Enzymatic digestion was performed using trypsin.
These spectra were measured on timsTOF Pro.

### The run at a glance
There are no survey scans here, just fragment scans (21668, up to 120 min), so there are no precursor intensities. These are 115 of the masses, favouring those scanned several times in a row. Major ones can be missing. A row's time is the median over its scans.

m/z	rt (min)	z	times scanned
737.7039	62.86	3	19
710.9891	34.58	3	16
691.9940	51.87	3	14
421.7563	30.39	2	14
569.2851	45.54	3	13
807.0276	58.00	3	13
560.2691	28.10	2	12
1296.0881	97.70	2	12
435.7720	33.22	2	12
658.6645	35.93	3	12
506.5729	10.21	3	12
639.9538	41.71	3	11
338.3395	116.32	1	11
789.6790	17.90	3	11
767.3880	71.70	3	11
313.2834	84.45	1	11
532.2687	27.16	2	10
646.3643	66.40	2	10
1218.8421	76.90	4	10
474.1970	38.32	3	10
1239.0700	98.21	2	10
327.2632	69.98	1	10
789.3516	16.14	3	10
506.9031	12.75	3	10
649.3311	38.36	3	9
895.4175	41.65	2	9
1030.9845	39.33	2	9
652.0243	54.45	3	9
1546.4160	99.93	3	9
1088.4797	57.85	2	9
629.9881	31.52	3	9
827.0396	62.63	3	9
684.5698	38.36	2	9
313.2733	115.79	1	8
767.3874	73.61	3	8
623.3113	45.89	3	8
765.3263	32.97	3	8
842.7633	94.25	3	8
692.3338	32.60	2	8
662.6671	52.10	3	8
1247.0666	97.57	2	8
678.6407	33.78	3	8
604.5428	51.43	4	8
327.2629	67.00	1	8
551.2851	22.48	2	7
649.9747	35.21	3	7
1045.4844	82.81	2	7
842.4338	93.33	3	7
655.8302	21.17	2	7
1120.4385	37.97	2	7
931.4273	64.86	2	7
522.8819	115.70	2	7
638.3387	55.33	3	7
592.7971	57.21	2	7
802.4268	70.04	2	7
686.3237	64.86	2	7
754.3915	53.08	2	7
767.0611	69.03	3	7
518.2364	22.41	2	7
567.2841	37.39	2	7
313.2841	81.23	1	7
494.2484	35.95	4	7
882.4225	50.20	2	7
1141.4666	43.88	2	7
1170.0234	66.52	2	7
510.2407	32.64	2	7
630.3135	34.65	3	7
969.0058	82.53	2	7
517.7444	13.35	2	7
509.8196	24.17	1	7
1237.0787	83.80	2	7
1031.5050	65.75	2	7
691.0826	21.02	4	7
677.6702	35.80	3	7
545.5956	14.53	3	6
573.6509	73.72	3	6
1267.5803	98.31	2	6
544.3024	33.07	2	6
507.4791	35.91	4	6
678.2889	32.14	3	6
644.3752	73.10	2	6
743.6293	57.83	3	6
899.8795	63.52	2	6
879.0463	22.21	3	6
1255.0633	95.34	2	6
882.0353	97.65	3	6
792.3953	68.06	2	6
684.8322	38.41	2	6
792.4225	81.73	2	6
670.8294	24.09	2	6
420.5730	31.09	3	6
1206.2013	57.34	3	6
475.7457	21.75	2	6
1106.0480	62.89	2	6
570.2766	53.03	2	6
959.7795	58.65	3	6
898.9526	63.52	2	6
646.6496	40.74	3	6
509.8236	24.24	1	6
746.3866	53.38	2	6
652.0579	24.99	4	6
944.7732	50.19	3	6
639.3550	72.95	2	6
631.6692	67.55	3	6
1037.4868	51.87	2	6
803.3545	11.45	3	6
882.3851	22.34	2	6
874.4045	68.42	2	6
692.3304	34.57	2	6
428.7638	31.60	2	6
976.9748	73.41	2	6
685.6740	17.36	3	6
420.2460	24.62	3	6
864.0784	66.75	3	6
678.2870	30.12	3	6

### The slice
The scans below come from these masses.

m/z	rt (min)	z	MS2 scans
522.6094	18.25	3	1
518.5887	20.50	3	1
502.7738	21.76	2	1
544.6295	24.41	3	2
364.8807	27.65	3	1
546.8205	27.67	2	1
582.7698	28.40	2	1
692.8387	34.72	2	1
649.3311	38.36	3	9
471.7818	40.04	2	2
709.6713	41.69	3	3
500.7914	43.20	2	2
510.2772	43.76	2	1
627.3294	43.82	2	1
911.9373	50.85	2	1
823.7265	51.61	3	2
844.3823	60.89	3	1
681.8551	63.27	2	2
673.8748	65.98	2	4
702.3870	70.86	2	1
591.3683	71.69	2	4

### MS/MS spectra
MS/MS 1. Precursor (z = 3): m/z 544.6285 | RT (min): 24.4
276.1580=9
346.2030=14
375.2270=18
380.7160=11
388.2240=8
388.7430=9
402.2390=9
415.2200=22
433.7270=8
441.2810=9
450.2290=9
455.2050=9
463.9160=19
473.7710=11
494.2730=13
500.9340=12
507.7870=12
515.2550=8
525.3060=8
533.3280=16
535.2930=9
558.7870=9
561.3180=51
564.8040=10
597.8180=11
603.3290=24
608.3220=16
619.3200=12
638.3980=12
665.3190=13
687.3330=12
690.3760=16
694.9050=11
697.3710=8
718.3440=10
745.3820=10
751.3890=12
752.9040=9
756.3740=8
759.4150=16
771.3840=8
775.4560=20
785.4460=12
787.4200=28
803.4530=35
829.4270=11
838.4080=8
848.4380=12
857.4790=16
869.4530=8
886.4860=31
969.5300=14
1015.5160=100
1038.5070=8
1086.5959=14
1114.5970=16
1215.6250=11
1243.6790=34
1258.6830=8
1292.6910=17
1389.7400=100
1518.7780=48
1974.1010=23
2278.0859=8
Match: IEPVRAHPEVEVEK (confident, 99%)
Interpreted peaks:
- y2, 276.1580
- y3, 375.2270
- y7^2, 415.2200
- y12^3, 463.9160
- b10^2, 564.8040
- y5, 603.3290
- y13-17^2, 751.3890
- a7, 775.4560
- b7-18, 785.4460
- b7, 803.4530
- y7, 829.4270
- y11, 1292.6910
- y12, 1389.7400
- y13, 1518.7780

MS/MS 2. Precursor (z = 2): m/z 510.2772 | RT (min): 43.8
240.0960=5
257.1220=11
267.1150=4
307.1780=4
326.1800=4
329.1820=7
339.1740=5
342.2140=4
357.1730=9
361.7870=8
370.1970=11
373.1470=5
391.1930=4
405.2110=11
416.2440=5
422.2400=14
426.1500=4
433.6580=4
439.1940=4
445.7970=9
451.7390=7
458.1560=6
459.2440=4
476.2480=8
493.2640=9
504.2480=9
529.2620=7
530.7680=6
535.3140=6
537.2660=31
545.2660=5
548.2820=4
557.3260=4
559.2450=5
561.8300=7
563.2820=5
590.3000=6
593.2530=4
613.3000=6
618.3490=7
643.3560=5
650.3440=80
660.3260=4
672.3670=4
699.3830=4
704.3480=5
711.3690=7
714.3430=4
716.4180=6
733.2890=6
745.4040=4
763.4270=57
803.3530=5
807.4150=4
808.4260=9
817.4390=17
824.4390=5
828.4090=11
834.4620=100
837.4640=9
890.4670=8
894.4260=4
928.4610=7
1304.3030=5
Match: GQAILDQFK (confident, 99%)
Interpreted peaks:
- b3-17, 240.0960
- b3, 257.1220
- LDQ internal, 357.1730
- y3-17, 405.2110
- y3, 422.2400
- y4, 537.2660
- y5, 650.3440
- y6, 763.4270
- y7-17, 817.4390
- y7, 834.4620

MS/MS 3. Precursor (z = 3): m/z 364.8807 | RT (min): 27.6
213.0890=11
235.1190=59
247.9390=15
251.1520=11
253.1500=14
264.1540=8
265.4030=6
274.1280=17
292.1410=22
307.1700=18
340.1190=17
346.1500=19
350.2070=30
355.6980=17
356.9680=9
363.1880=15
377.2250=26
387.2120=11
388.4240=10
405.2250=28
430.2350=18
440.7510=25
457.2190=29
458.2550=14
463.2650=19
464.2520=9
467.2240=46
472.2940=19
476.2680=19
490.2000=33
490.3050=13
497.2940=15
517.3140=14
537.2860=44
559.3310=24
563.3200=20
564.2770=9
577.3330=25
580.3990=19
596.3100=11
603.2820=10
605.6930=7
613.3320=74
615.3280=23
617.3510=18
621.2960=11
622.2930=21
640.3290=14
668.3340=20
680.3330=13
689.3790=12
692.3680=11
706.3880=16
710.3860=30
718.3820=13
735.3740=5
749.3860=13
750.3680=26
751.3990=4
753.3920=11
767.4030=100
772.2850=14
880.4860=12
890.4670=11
Match: VLLGPHISEK (confident, 99%)
Interpreted peaks:
- GPH internal, 292.1410
- y5^2, 307.1700
- y6^2, 355.6980
- y3, 363.1880
- LGPH internal, 405.2250
- y8^2, 440.7510
- y4-18, 458.2550
- HISE internal, 467.2240
- y4, 476.2680
- y9^2, 497.2940
- PHISE internal, 564.2770
- y5-17, 596.3100
- y5, 613.3320
- y6-18, 692.3680
- y6, 710.3860
- y7-18, 749.3860
- y7-17, 750.3680
- y7, 767.4030
- y8, 880.4860

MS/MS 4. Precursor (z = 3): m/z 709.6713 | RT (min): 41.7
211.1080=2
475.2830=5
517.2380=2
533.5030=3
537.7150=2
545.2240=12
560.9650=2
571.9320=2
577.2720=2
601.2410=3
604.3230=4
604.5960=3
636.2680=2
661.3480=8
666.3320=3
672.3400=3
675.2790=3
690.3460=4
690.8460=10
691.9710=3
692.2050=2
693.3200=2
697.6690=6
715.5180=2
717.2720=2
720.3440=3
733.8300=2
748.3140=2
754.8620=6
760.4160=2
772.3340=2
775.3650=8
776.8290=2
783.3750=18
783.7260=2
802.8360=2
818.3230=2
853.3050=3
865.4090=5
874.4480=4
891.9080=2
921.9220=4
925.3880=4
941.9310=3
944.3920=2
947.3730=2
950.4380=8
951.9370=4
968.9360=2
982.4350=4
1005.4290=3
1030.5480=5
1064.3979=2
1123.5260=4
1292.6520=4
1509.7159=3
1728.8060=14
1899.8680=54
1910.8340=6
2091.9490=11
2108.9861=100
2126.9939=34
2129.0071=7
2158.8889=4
Match: QVGNYGESFDRNVGEGSALK (confident, 99%)
Interpreted peaks:
- b2-17, 211.1080
- y5, 475.2830
- b5-17, 545.2240
- y6, 604.3230
- y7, 661.3480
- b12-18^2, 675.2790
- y13^2, 690.3460
- b13^2, 733.8300
- b7, 748.3140
- y14^2, 754.8620
- y8, 760.4160
- y15^2, 783.3750
- b8-17, 818.3230
- y9, 874.4480
- y17^2, 921.9220
- b18-18^2, 925.3880
- y18-17^2, 941.9310
- y18^2, 950.4380
- b9, 982.4350
- y10, 1030.5480
- y12, 1292.6520
- y16, 1728.8060
- y18, 1899.8680
- parent, 2126.9939

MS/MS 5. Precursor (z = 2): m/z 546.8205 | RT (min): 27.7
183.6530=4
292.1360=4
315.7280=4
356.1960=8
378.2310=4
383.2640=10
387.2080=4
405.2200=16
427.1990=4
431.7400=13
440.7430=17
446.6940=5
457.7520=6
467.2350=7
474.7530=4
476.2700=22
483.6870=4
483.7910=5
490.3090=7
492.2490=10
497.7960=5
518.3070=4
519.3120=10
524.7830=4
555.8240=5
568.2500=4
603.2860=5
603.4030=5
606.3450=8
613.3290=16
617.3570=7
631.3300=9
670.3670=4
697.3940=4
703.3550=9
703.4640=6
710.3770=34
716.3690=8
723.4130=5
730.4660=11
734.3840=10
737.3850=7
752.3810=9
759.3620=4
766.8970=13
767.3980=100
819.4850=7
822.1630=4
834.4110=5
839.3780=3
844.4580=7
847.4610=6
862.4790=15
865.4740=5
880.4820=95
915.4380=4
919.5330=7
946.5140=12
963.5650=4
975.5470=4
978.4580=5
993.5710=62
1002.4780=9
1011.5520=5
Same neutral mass as scan 3, at another charge and at about the same time. The peaks in common include that scan's y4, y5, y6, y7, y8 and y8^2.
Match: VLLGPHISEK (confident, 99%)
Interpreted peaks:
- b4, 383.2640
- LGPH internal, 405.2200
- y8-18^2, 431.7400
- y8^2, 440.7430
- y4, 476.2700
- y5, 613.3290
- y6, 710.3770
- b7, 730.4660
- y7, 767.3980
- y8-18, 862.4790
- y8, 880.4820
- y9-18, 975.5470
- y9, 993.5710

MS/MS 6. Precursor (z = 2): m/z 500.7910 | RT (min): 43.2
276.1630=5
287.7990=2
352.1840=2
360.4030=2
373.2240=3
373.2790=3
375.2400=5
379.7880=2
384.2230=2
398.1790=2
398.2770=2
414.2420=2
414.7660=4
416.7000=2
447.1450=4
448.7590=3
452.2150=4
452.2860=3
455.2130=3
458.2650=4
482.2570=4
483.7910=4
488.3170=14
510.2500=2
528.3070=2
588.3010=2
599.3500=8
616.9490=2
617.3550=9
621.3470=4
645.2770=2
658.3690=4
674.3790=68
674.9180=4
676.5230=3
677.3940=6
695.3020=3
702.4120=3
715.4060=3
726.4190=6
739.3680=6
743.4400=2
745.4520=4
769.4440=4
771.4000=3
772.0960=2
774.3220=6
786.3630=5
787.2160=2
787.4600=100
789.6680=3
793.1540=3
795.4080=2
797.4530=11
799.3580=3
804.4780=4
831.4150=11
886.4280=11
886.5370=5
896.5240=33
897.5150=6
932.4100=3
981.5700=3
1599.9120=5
Match: NVIGEIVTR (confident, 99%)
Interpreted peaks:
- y2, 276.1630
- y3, 375.2400
- b4, 384.2230
- y4, 488.3170
- y5-18, 599.3500
- y5, 617.3550
- y6, 674.3790
- y7-18, 769.4440
- y7, 787.4600
- y8, 886.5370

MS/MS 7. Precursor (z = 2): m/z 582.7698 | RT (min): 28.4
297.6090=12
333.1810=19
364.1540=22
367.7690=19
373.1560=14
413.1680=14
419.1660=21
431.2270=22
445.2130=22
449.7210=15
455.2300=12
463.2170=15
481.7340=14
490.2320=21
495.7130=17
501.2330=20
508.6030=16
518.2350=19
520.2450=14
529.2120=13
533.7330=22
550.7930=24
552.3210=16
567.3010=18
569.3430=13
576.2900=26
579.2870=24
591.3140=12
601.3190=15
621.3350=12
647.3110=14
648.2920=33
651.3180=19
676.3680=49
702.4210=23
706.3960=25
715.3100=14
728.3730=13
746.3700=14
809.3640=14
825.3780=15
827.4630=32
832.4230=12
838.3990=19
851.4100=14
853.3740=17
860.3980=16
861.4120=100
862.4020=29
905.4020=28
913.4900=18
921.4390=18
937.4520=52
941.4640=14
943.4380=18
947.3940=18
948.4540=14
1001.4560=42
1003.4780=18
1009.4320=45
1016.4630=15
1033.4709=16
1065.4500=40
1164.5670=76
Match: VGM(+15.99)DVQWDAK (confident, 99%)
Interpreted peaks:
- y3, 333.1810
- b4, 419.1660
- a5, 490.2320
- y8-18^2, 495.7130
- b5, 518.2350
- y5, 647.3110
- y6-18, 728.3730
- y6, 746.3700
- y7, 861.4120
- b8, 947.3940
- y9, 1065.4500

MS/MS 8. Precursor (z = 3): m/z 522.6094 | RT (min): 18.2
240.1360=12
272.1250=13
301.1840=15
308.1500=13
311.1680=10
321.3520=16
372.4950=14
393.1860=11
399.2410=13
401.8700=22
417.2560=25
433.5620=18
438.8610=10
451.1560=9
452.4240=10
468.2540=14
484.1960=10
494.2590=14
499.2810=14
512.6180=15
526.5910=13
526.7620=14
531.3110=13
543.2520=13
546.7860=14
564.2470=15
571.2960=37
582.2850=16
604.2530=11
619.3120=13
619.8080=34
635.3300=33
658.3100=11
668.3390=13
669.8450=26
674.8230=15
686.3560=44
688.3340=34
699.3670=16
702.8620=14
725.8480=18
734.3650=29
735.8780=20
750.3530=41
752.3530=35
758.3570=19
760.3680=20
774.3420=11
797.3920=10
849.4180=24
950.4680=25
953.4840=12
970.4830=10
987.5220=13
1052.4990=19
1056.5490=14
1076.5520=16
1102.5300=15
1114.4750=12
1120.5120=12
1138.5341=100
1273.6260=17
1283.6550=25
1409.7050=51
Match: VGATVSTTVDM(+15.99)ANRK (probable, 90%)
Interpreted peaks:
- b4-18, 311.1680
- y3, 417.2560
- y11^2, 619.3120
- y5, 635.3300
- y12^2, 669.8450
- y6-64, 686.3560
- b8-18, 699.3670
- y6, 750.3530
- y7, 849.4180
- y8, 950.4680
- y9-64, 987.5220
- y10, 1138.5341
- y13, 1409.7050

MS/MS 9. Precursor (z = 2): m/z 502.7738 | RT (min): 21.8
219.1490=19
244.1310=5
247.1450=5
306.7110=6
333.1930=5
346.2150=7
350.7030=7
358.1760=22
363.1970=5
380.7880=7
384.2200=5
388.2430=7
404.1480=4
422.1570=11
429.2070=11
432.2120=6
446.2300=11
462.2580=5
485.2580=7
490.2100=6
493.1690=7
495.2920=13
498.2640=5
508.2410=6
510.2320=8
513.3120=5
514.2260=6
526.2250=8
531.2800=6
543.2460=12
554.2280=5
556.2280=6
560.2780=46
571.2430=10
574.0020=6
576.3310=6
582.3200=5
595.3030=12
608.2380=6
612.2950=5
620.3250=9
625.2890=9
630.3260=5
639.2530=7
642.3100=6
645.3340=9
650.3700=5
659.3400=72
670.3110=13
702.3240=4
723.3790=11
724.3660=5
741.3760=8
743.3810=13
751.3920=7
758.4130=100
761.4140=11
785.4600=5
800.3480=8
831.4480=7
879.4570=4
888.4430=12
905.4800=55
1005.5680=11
Match: VFVVNANNK (confident, 99%)
Interpreted peaks:
- a2, 219.1490
- y2-17, 244.1310
- b2, 247.1450
- b3, 346.2150
- y3-17, 358.1760
- VVNA internal, 384.2200
- y4-17, 429.2070
- y4, 446.2300
- y5-17, 543.2460
- y5, 560.2780
- y6-17, 642.3100
- y6, 659.3400
- y7-17, 741.3760
- y7, 758.4130
- y8-17, 888.4430
- y8, 905.4800

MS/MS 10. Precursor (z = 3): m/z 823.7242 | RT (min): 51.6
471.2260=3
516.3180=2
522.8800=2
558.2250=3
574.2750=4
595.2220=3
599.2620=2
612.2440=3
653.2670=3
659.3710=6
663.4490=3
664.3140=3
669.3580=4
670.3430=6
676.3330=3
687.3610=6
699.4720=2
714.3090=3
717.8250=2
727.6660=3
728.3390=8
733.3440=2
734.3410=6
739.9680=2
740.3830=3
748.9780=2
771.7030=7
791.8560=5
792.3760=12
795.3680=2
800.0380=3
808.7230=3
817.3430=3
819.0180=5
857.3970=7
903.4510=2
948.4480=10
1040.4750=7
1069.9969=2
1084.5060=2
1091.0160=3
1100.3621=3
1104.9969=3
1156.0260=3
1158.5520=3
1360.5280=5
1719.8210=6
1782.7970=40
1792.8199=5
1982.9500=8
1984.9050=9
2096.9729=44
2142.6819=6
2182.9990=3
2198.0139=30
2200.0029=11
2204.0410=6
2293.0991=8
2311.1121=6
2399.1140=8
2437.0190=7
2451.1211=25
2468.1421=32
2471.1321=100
Match: ASITNSIAEGEAM(+15.99)QFPVM(+15.99)RDAAK (probable, 90%)
Interpreted peaks:
- b6, 574.2750
- a7, 659.3710
- b7-18, 669.3580
- b7-17, 670.3430
- b7, 687.3610
- y20^3, 733.3440
- b8-18, 740.3830
- y14^2, 791.8560
- y17^2, 948.4480
- y19-17^2, 1040.4750
- b20^2, 1091.0160
- y16, 1782.7970
- y18, 1982.9500
- y19, 2096.9729
- y20, 2198.0139
- y21-18, 2293.0991
- y21, 2311.1121

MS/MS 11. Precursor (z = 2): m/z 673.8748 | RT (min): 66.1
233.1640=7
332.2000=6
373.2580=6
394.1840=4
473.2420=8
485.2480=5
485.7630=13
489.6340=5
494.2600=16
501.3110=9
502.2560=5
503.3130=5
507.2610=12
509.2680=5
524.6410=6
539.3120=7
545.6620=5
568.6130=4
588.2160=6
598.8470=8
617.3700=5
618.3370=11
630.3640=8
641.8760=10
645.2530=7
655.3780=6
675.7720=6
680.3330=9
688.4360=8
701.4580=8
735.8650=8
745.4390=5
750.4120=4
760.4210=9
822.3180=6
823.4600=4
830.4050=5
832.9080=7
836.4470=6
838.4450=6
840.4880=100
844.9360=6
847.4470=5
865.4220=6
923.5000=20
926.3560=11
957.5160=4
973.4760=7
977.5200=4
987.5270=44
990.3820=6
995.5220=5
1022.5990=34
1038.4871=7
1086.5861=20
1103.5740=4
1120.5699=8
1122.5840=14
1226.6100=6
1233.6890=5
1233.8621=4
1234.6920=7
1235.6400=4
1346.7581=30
Match: IFVM(+15.99)PLEQVVR (confident, 99%)
Interpreted peaks:
- a2, 233.1640
- y3, 373.2580
- y8-17^2, 485.7630
- y8^2, 494.2600
- y4, 501.3110
- b4, 507.2610
- y5, 630.3640
- parent-64^2, 641.8760
- y7-17, 823.4600
- y7, 840.4880
- y8, 987.5270
- y9-64, 1022.5990
- y9, 1086.5861
- y10, 1233.6890
- y10+i, 1234.6920

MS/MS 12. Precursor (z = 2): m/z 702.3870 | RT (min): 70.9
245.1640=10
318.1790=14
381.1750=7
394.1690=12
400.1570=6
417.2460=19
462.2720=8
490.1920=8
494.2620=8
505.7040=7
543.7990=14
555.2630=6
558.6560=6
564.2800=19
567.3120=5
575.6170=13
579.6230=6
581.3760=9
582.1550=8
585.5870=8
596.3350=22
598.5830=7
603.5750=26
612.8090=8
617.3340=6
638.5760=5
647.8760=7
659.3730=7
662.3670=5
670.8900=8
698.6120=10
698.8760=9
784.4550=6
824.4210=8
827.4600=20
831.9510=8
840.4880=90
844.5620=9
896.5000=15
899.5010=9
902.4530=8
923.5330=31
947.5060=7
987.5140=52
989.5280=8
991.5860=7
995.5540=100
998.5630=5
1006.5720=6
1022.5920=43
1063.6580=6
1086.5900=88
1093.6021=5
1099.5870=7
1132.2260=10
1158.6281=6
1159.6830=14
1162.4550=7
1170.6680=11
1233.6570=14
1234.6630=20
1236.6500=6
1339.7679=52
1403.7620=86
Match: (+57.02)-IFVM(+15.99)PLEQVVR (unlikely, 30%) / other (likely, 70%)
Interpreted peaks:
- b2, 318.1790
- b3, 417.2460
- y8^2, 494.2620
- y9^2, 543.7990
- b4, 564.2800
- PLEQV internal, 567.3120
- y10^2, 617.3340
- y7, 840.4880
- y8, 987.5140
- y9-64, 1022.5920
- y9, 1086.5900
- y10, 1233.6570
- y10+i, 1234.6630
- parent, 1403.7620

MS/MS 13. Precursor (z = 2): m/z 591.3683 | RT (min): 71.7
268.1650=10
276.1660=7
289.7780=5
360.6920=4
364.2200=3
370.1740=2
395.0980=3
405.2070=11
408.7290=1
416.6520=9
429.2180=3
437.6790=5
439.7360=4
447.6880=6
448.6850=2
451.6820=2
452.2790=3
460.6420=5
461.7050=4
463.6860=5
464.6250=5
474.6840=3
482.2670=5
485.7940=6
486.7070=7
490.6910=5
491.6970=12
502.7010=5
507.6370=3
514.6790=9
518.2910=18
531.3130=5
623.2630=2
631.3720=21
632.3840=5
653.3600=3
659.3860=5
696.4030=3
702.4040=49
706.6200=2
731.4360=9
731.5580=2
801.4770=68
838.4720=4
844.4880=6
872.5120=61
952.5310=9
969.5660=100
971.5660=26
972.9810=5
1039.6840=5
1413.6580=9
Match: VLPAVAILETR (confident, 99%)
Interpreted peaks:
- PAV internal, 268.1650
- y2, 276.1660
- y3, 405.2070
- y4, 518.2910
- y5, 631.3720
- y6, 702.4040
- y7, 801.4770
- y8, 872.5120
- y9-17, 952.5310
- y9, 969.5660

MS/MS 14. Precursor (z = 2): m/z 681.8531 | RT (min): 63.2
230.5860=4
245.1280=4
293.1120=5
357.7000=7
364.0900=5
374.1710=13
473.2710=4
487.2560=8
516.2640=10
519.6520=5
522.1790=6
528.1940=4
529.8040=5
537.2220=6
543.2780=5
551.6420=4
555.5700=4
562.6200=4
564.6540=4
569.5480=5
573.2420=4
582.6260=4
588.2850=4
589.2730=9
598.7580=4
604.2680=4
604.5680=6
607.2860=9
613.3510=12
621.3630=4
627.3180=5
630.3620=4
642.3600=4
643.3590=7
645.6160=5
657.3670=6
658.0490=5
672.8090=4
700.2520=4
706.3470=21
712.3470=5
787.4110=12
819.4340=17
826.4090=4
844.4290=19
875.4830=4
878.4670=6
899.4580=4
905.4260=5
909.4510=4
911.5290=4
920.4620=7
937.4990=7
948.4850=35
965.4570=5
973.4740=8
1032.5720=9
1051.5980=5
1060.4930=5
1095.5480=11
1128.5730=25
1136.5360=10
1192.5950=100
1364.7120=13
Match: GLPFELVNQAM(+15.99)K (confident, 99%)
Interpreted peaks:
- PFE internal, 374.1710
- LPFE internal, 487.2560
- y10-17^2, 588.2850
- y5, 607.2860
- y6-64, 642.3600
- b6, 657.3670
- y6, 706.3470
- y7, 819.4340
- y8, 948.4850
- y9, 1095.5480
- y10, 1192.5950

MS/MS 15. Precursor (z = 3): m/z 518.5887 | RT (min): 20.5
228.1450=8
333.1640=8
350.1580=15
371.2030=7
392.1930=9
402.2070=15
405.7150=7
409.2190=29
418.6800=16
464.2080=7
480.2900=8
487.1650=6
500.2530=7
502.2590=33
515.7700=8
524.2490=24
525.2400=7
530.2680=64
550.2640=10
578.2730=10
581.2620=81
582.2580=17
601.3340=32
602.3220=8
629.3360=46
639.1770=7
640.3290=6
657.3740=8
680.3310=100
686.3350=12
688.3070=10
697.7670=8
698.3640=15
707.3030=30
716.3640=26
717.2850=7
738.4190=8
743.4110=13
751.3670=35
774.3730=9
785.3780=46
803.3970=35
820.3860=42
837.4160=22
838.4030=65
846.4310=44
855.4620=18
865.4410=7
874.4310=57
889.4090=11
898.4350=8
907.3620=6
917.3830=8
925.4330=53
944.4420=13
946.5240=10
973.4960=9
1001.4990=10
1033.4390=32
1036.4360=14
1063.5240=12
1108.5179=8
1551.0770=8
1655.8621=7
Match: ARSSQVSSAVGDYAR (confident, 99%)
Interpreted peaks:
- b2, 228.1450
- y3-17, 392.1930
- b4, 402.2070
- y3, 409.2190
- b11^2, 515.7700
- y4, 524.2490
- b5, 530.2680
- y5, 581.2620
- b6, 629.3360
- y6, 680.3310
- b7-18, 698.3640
- b7, 716.3640
- y7, 751.3670
- b8-18, 785.3780
- b8, 803.3970
- y8-18, 820.3860
- y8, 838.4030
- b9, 874.4310
- y9, 925.4330
- b10, 973.4960

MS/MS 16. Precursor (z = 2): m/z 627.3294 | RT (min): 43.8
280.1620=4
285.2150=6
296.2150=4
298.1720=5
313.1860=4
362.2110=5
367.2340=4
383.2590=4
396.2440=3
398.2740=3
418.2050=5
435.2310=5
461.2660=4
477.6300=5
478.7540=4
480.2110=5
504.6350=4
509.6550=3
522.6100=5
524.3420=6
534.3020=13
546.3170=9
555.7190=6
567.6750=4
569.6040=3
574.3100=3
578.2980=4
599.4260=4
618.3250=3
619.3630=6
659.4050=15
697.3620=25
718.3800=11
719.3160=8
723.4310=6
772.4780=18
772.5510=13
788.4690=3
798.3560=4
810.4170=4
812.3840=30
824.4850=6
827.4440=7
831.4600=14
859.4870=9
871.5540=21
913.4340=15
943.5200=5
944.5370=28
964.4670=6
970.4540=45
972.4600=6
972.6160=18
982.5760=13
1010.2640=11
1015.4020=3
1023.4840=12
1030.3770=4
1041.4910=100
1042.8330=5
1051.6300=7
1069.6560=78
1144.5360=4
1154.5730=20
Match: VLAGTDYVYPR (confident, 99%)
Interpreted peaks:
- y3-17, 418.2050
- y3, 435.2310
- y4, 534.3020
- parent-18^2, 618.3250
- y5, 697.3620
- y6, 812.3840
- y7, 913.4340
- b9-18, 964.4670
- y8, 970.4540
- y9-18, 1023.4840
- y9, 1041.4910
- y10, 1154.5730

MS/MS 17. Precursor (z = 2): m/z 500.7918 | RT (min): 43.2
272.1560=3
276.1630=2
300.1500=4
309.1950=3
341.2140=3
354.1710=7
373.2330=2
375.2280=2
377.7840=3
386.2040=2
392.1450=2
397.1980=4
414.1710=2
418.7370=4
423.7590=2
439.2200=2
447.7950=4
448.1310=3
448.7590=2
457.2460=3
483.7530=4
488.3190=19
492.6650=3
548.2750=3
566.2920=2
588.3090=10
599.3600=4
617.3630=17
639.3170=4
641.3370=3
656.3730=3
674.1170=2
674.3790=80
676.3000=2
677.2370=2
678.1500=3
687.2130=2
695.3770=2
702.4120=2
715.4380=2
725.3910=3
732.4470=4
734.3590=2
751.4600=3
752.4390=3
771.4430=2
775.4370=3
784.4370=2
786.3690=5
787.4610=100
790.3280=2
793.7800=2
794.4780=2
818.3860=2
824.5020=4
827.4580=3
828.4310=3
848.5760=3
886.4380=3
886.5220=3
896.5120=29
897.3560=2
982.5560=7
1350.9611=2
The same precursor as scan 6 and at about the same time. The peaks in common include scan 6's y2, y4, y5, y6, y7 and y8.
Match: NVIGEIVTR (confident, 99%)
Interpreted peaks:
- y2, 276.1630
- b3-18, 309.1950
- y3, 375.2280
- y4, 488.3190
- y5-18, 599.3600
- y5, 617.3630
- y6-18, 656.3730
- y6, 674.3790
- y7, 787.4610
- y8, 886.5220

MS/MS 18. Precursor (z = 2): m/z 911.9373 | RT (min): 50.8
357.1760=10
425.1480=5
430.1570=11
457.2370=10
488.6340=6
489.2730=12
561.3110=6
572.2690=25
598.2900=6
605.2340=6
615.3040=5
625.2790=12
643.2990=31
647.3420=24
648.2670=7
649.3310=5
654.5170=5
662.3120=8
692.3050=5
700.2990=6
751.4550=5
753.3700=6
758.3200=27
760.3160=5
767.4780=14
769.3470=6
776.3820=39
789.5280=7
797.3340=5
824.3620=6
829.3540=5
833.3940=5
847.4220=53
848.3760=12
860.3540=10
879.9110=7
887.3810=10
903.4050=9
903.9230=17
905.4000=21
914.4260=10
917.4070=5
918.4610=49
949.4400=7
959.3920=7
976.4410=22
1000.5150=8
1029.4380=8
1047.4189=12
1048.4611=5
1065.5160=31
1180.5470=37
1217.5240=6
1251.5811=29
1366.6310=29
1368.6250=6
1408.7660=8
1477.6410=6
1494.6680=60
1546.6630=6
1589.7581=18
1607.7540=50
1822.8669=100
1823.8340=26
Match: SQIQDADFAAESANLSR (confident, 99%)
Interpreted peaks:
- IQD internal, 357.1760
- QDAD internal, 430.1570
- b4, 457.2370
- y4, 489.2730
- b5, 572.2690
- a6, 615.3040
- b6-18, 625.2790
- b6, 643.2990
- y6, 647.3420
- b7, 758.3200
- y7, 776.3820
- y8, 847.4220
- b8-18, 887.3810
- parent-17^2, 903.4050
- b8, 905.4000
- y9, 918.4610
- b9-17, 959.3920
- b9, 976.4410
- y10, 1065.5160
- y11, 1180.5470
- y12, 1251.5811
- y13, 1366.6310
- y14-17, 1477.6410
- y14, 1494.6680
- y15-18, 1589.7581
- y15, 1607.7540

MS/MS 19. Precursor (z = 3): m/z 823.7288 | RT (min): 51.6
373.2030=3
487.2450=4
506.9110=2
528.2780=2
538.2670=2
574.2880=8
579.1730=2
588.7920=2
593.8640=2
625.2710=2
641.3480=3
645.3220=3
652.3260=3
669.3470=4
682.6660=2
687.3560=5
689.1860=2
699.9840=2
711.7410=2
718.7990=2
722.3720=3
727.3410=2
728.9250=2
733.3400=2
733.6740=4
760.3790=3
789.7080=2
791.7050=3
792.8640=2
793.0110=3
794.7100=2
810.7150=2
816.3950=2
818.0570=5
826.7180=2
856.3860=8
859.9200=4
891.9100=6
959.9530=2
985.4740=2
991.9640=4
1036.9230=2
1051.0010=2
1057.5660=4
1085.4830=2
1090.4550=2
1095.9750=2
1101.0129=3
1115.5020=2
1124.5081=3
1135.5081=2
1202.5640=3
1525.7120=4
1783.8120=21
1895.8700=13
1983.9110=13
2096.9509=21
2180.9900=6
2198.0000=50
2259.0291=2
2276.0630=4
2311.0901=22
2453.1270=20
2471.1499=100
Same precursor as scan 10 and at about the same time. Recurring here: that scan's b6, b7, y19, y20, y20^3 and y21.
Match: ASITNSIAEGEAM(+15.99)QFPVM(+15.99)RDAAK (probable, 90%)
Interpreted peaks:
- b4, 373.2030
- b5, 487.2450
- b6, 574.2880
- b7-18, 669.3470
- b7, 687.3560
- y20^3, 733.3400
- y20^3+i, 733.6740
- parent-17^3, 818.0570
- y15^2, 856.3860
- y16^2, 891.9100
- y18^2, 991.9640
- y13, 1525.7120
- y17, 1895.8700
- y19, 2096.9509
- b20, 2180.9900
- y20, 2198.0000
- y21, 2311.0901

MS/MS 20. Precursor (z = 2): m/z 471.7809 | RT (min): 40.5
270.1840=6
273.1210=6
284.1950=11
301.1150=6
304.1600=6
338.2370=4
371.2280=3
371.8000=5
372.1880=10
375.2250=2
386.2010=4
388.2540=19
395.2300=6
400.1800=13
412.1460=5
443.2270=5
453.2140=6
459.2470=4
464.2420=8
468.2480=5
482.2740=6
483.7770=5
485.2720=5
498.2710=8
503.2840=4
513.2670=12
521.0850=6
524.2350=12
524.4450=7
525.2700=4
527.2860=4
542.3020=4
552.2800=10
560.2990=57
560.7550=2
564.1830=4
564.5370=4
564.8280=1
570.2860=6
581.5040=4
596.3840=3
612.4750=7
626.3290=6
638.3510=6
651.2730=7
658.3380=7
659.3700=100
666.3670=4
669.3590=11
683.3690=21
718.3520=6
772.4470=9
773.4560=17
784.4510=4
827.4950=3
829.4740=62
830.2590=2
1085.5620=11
Match: LGLVGDQIK (confident, 99%)
Interpreted peaks:
- b3, 284.1950
- GDQ internal, 301.1150
- y3-17, 371.2280
- y3, 388.2540
- VGDQ internal, 400.1800
- y4-18, 485.2720
- y4, 503.2840
- y5, 560.2990
- y6, 659.3700
- b7, 683.3690
- y7, 772.4470
- y8, 829.4740

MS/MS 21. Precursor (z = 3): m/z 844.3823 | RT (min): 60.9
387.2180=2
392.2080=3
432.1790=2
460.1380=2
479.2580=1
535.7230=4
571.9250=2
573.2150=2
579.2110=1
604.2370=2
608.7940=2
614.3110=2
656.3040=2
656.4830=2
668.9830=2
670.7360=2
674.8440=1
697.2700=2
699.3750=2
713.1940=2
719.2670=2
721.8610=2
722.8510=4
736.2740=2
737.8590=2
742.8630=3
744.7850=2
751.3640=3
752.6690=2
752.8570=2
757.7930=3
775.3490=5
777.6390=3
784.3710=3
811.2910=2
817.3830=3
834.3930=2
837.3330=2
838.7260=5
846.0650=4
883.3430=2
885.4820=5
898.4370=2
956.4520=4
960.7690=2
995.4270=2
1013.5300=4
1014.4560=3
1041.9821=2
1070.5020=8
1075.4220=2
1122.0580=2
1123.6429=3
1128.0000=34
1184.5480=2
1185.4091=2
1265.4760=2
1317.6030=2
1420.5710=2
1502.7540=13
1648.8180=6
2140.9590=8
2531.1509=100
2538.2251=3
Match: YLDGGDDFFGPNYGGASVHTNVTK (probable, 90%)
Interpreted peaks:
- y12-17^2, 608.7940
- y6, 699.3750
- y14^2, 722.8510
- b7, 736.2740
- y15-17^2, 742.8630
- y15^2, 751.3640
- parent-17^3, 838.7260
- b8, 883.3430
- y8, 885.4820
- y17^2, 898.4370
- y10, 1013.5300
- y20^2, 1041.9821
- y21^2, 1070.5020
- y22^2, 1128.0000
- y23^2, 1184.5480
- y16, 1648.8180
- parent, 2531.1509

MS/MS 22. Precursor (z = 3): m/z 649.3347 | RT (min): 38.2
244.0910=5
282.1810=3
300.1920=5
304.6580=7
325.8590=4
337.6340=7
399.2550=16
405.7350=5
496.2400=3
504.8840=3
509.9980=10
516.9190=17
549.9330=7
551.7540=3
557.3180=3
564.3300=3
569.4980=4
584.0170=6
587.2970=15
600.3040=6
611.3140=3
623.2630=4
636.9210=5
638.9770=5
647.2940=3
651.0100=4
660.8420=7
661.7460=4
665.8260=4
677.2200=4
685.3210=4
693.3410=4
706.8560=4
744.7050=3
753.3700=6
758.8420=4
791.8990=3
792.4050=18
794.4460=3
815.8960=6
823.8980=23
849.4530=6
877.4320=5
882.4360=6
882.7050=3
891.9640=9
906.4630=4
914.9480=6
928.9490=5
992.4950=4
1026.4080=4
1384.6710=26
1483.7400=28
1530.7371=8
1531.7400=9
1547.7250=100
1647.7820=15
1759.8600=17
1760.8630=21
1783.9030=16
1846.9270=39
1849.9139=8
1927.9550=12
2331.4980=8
Match: VSLVYGQM(+15.99)NEPPGNRLR (probable, 90%)
Interpreted peaks:
- NE internal, 244.0910
- b3-18, 282.1810
- b3, 300.1920
- b4, 399.2550
- y15^3, 587.2970
- y10^2, 600.3040
- y14-64^2, 791.8990
- y14^2, 823.8980
- b16-18^2, 877.4320
- y16-18^2, 914.9480
- y12, 1384.6710
- y13-64, 1483.7400
- y13-17, 1530.7371
- y13-17+i, 1531.7400
- y13, 1547.7250
- y15, 1759.8600
- y15+i, 1760.8630
- y16, 1846.9270

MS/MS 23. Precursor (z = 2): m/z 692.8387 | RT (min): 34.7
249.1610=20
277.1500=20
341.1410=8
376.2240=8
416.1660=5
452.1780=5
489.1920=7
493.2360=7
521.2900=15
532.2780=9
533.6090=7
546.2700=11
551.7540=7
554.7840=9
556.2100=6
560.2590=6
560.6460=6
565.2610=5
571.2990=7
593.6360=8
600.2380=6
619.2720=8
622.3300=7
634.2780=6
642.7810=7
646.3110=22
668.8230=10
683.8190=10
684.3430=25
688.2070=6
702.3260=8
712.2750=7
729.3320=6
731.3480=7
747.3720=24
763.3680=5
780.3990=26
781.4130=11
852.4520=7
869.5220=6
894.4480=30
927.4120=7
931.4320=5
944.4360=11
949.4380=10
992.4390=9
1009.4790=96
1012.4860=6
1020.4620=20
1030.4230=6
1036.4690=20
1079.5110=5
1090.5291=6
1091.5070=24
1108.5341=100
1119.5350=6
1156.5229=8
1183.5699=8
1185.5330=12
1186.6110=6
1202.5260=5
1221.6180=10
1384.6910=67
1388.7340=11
Match: YLVDNSATSSSLK (probable, 90%)
Interpreted peaks:
- a2, 249.1610
- b2, 277.1500
- b3, 376.2240
- y5, 521.2900
- y11-17^2, 546.2700
- y11^2, 554.7840
- y6, 622.3300
- parent-17^2, 684.3430
- b7, 763.3680
- y8, 780.3990
- y9, 894.4480
- y10-17, 992.4390
- y10, 1009.4790
- b10-18, 1020.4620
- y11-18, 1090.5291
- y11-17, 1091.5070
- y11, 1108.5341
- y12, 1221.6180
- parent, 1384.6910

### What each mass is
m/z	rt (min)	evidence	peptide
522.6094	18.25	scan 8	VGATVSTTVDM(+15.99)ANRK
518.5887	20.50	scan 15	ARSSQVSSAVGDYAR
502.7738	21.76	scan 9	VFVVNANNK
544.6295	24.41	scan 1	IEPVRAHPEVEVEK
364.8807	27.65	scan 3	VLLGPHISEK
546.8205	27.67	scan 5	VLLGPHISEK
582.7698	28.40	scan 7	VGM(+15.99)DVQWDAK
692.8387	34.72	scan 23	YLVDNSATSSSLK
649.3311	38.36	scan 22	VSLVYGQM(+15.99)NEPPGNRLR
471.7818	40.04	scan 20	LGLVGDQIK
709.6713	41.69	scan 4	QVGNYGESFDRNVGEGSALK
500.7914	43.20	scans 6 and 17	NVIGEIVTR
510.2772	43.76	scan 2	GQAILDQFK
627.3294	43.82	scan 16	VLAGTDYVYPR
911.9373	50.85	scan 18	SQIQDADFAAESANLSR
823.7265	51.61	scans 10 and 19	ASITNSIAEGEAM(+15.99)QFPVM(+15.99)RDAAK
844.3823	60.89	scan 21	YLDGGDDFFGPNYGGASVHTNVTK
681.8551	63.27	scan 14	GLPFELVNQAM(+15.99)K
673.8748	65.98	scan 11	IFVM(+15.99)PLEQVVR
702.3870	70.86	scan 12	(+57.02)-IFVM(+15.99)PLEQVVR (only a guess)
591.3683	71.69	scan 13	VLPAVAILETR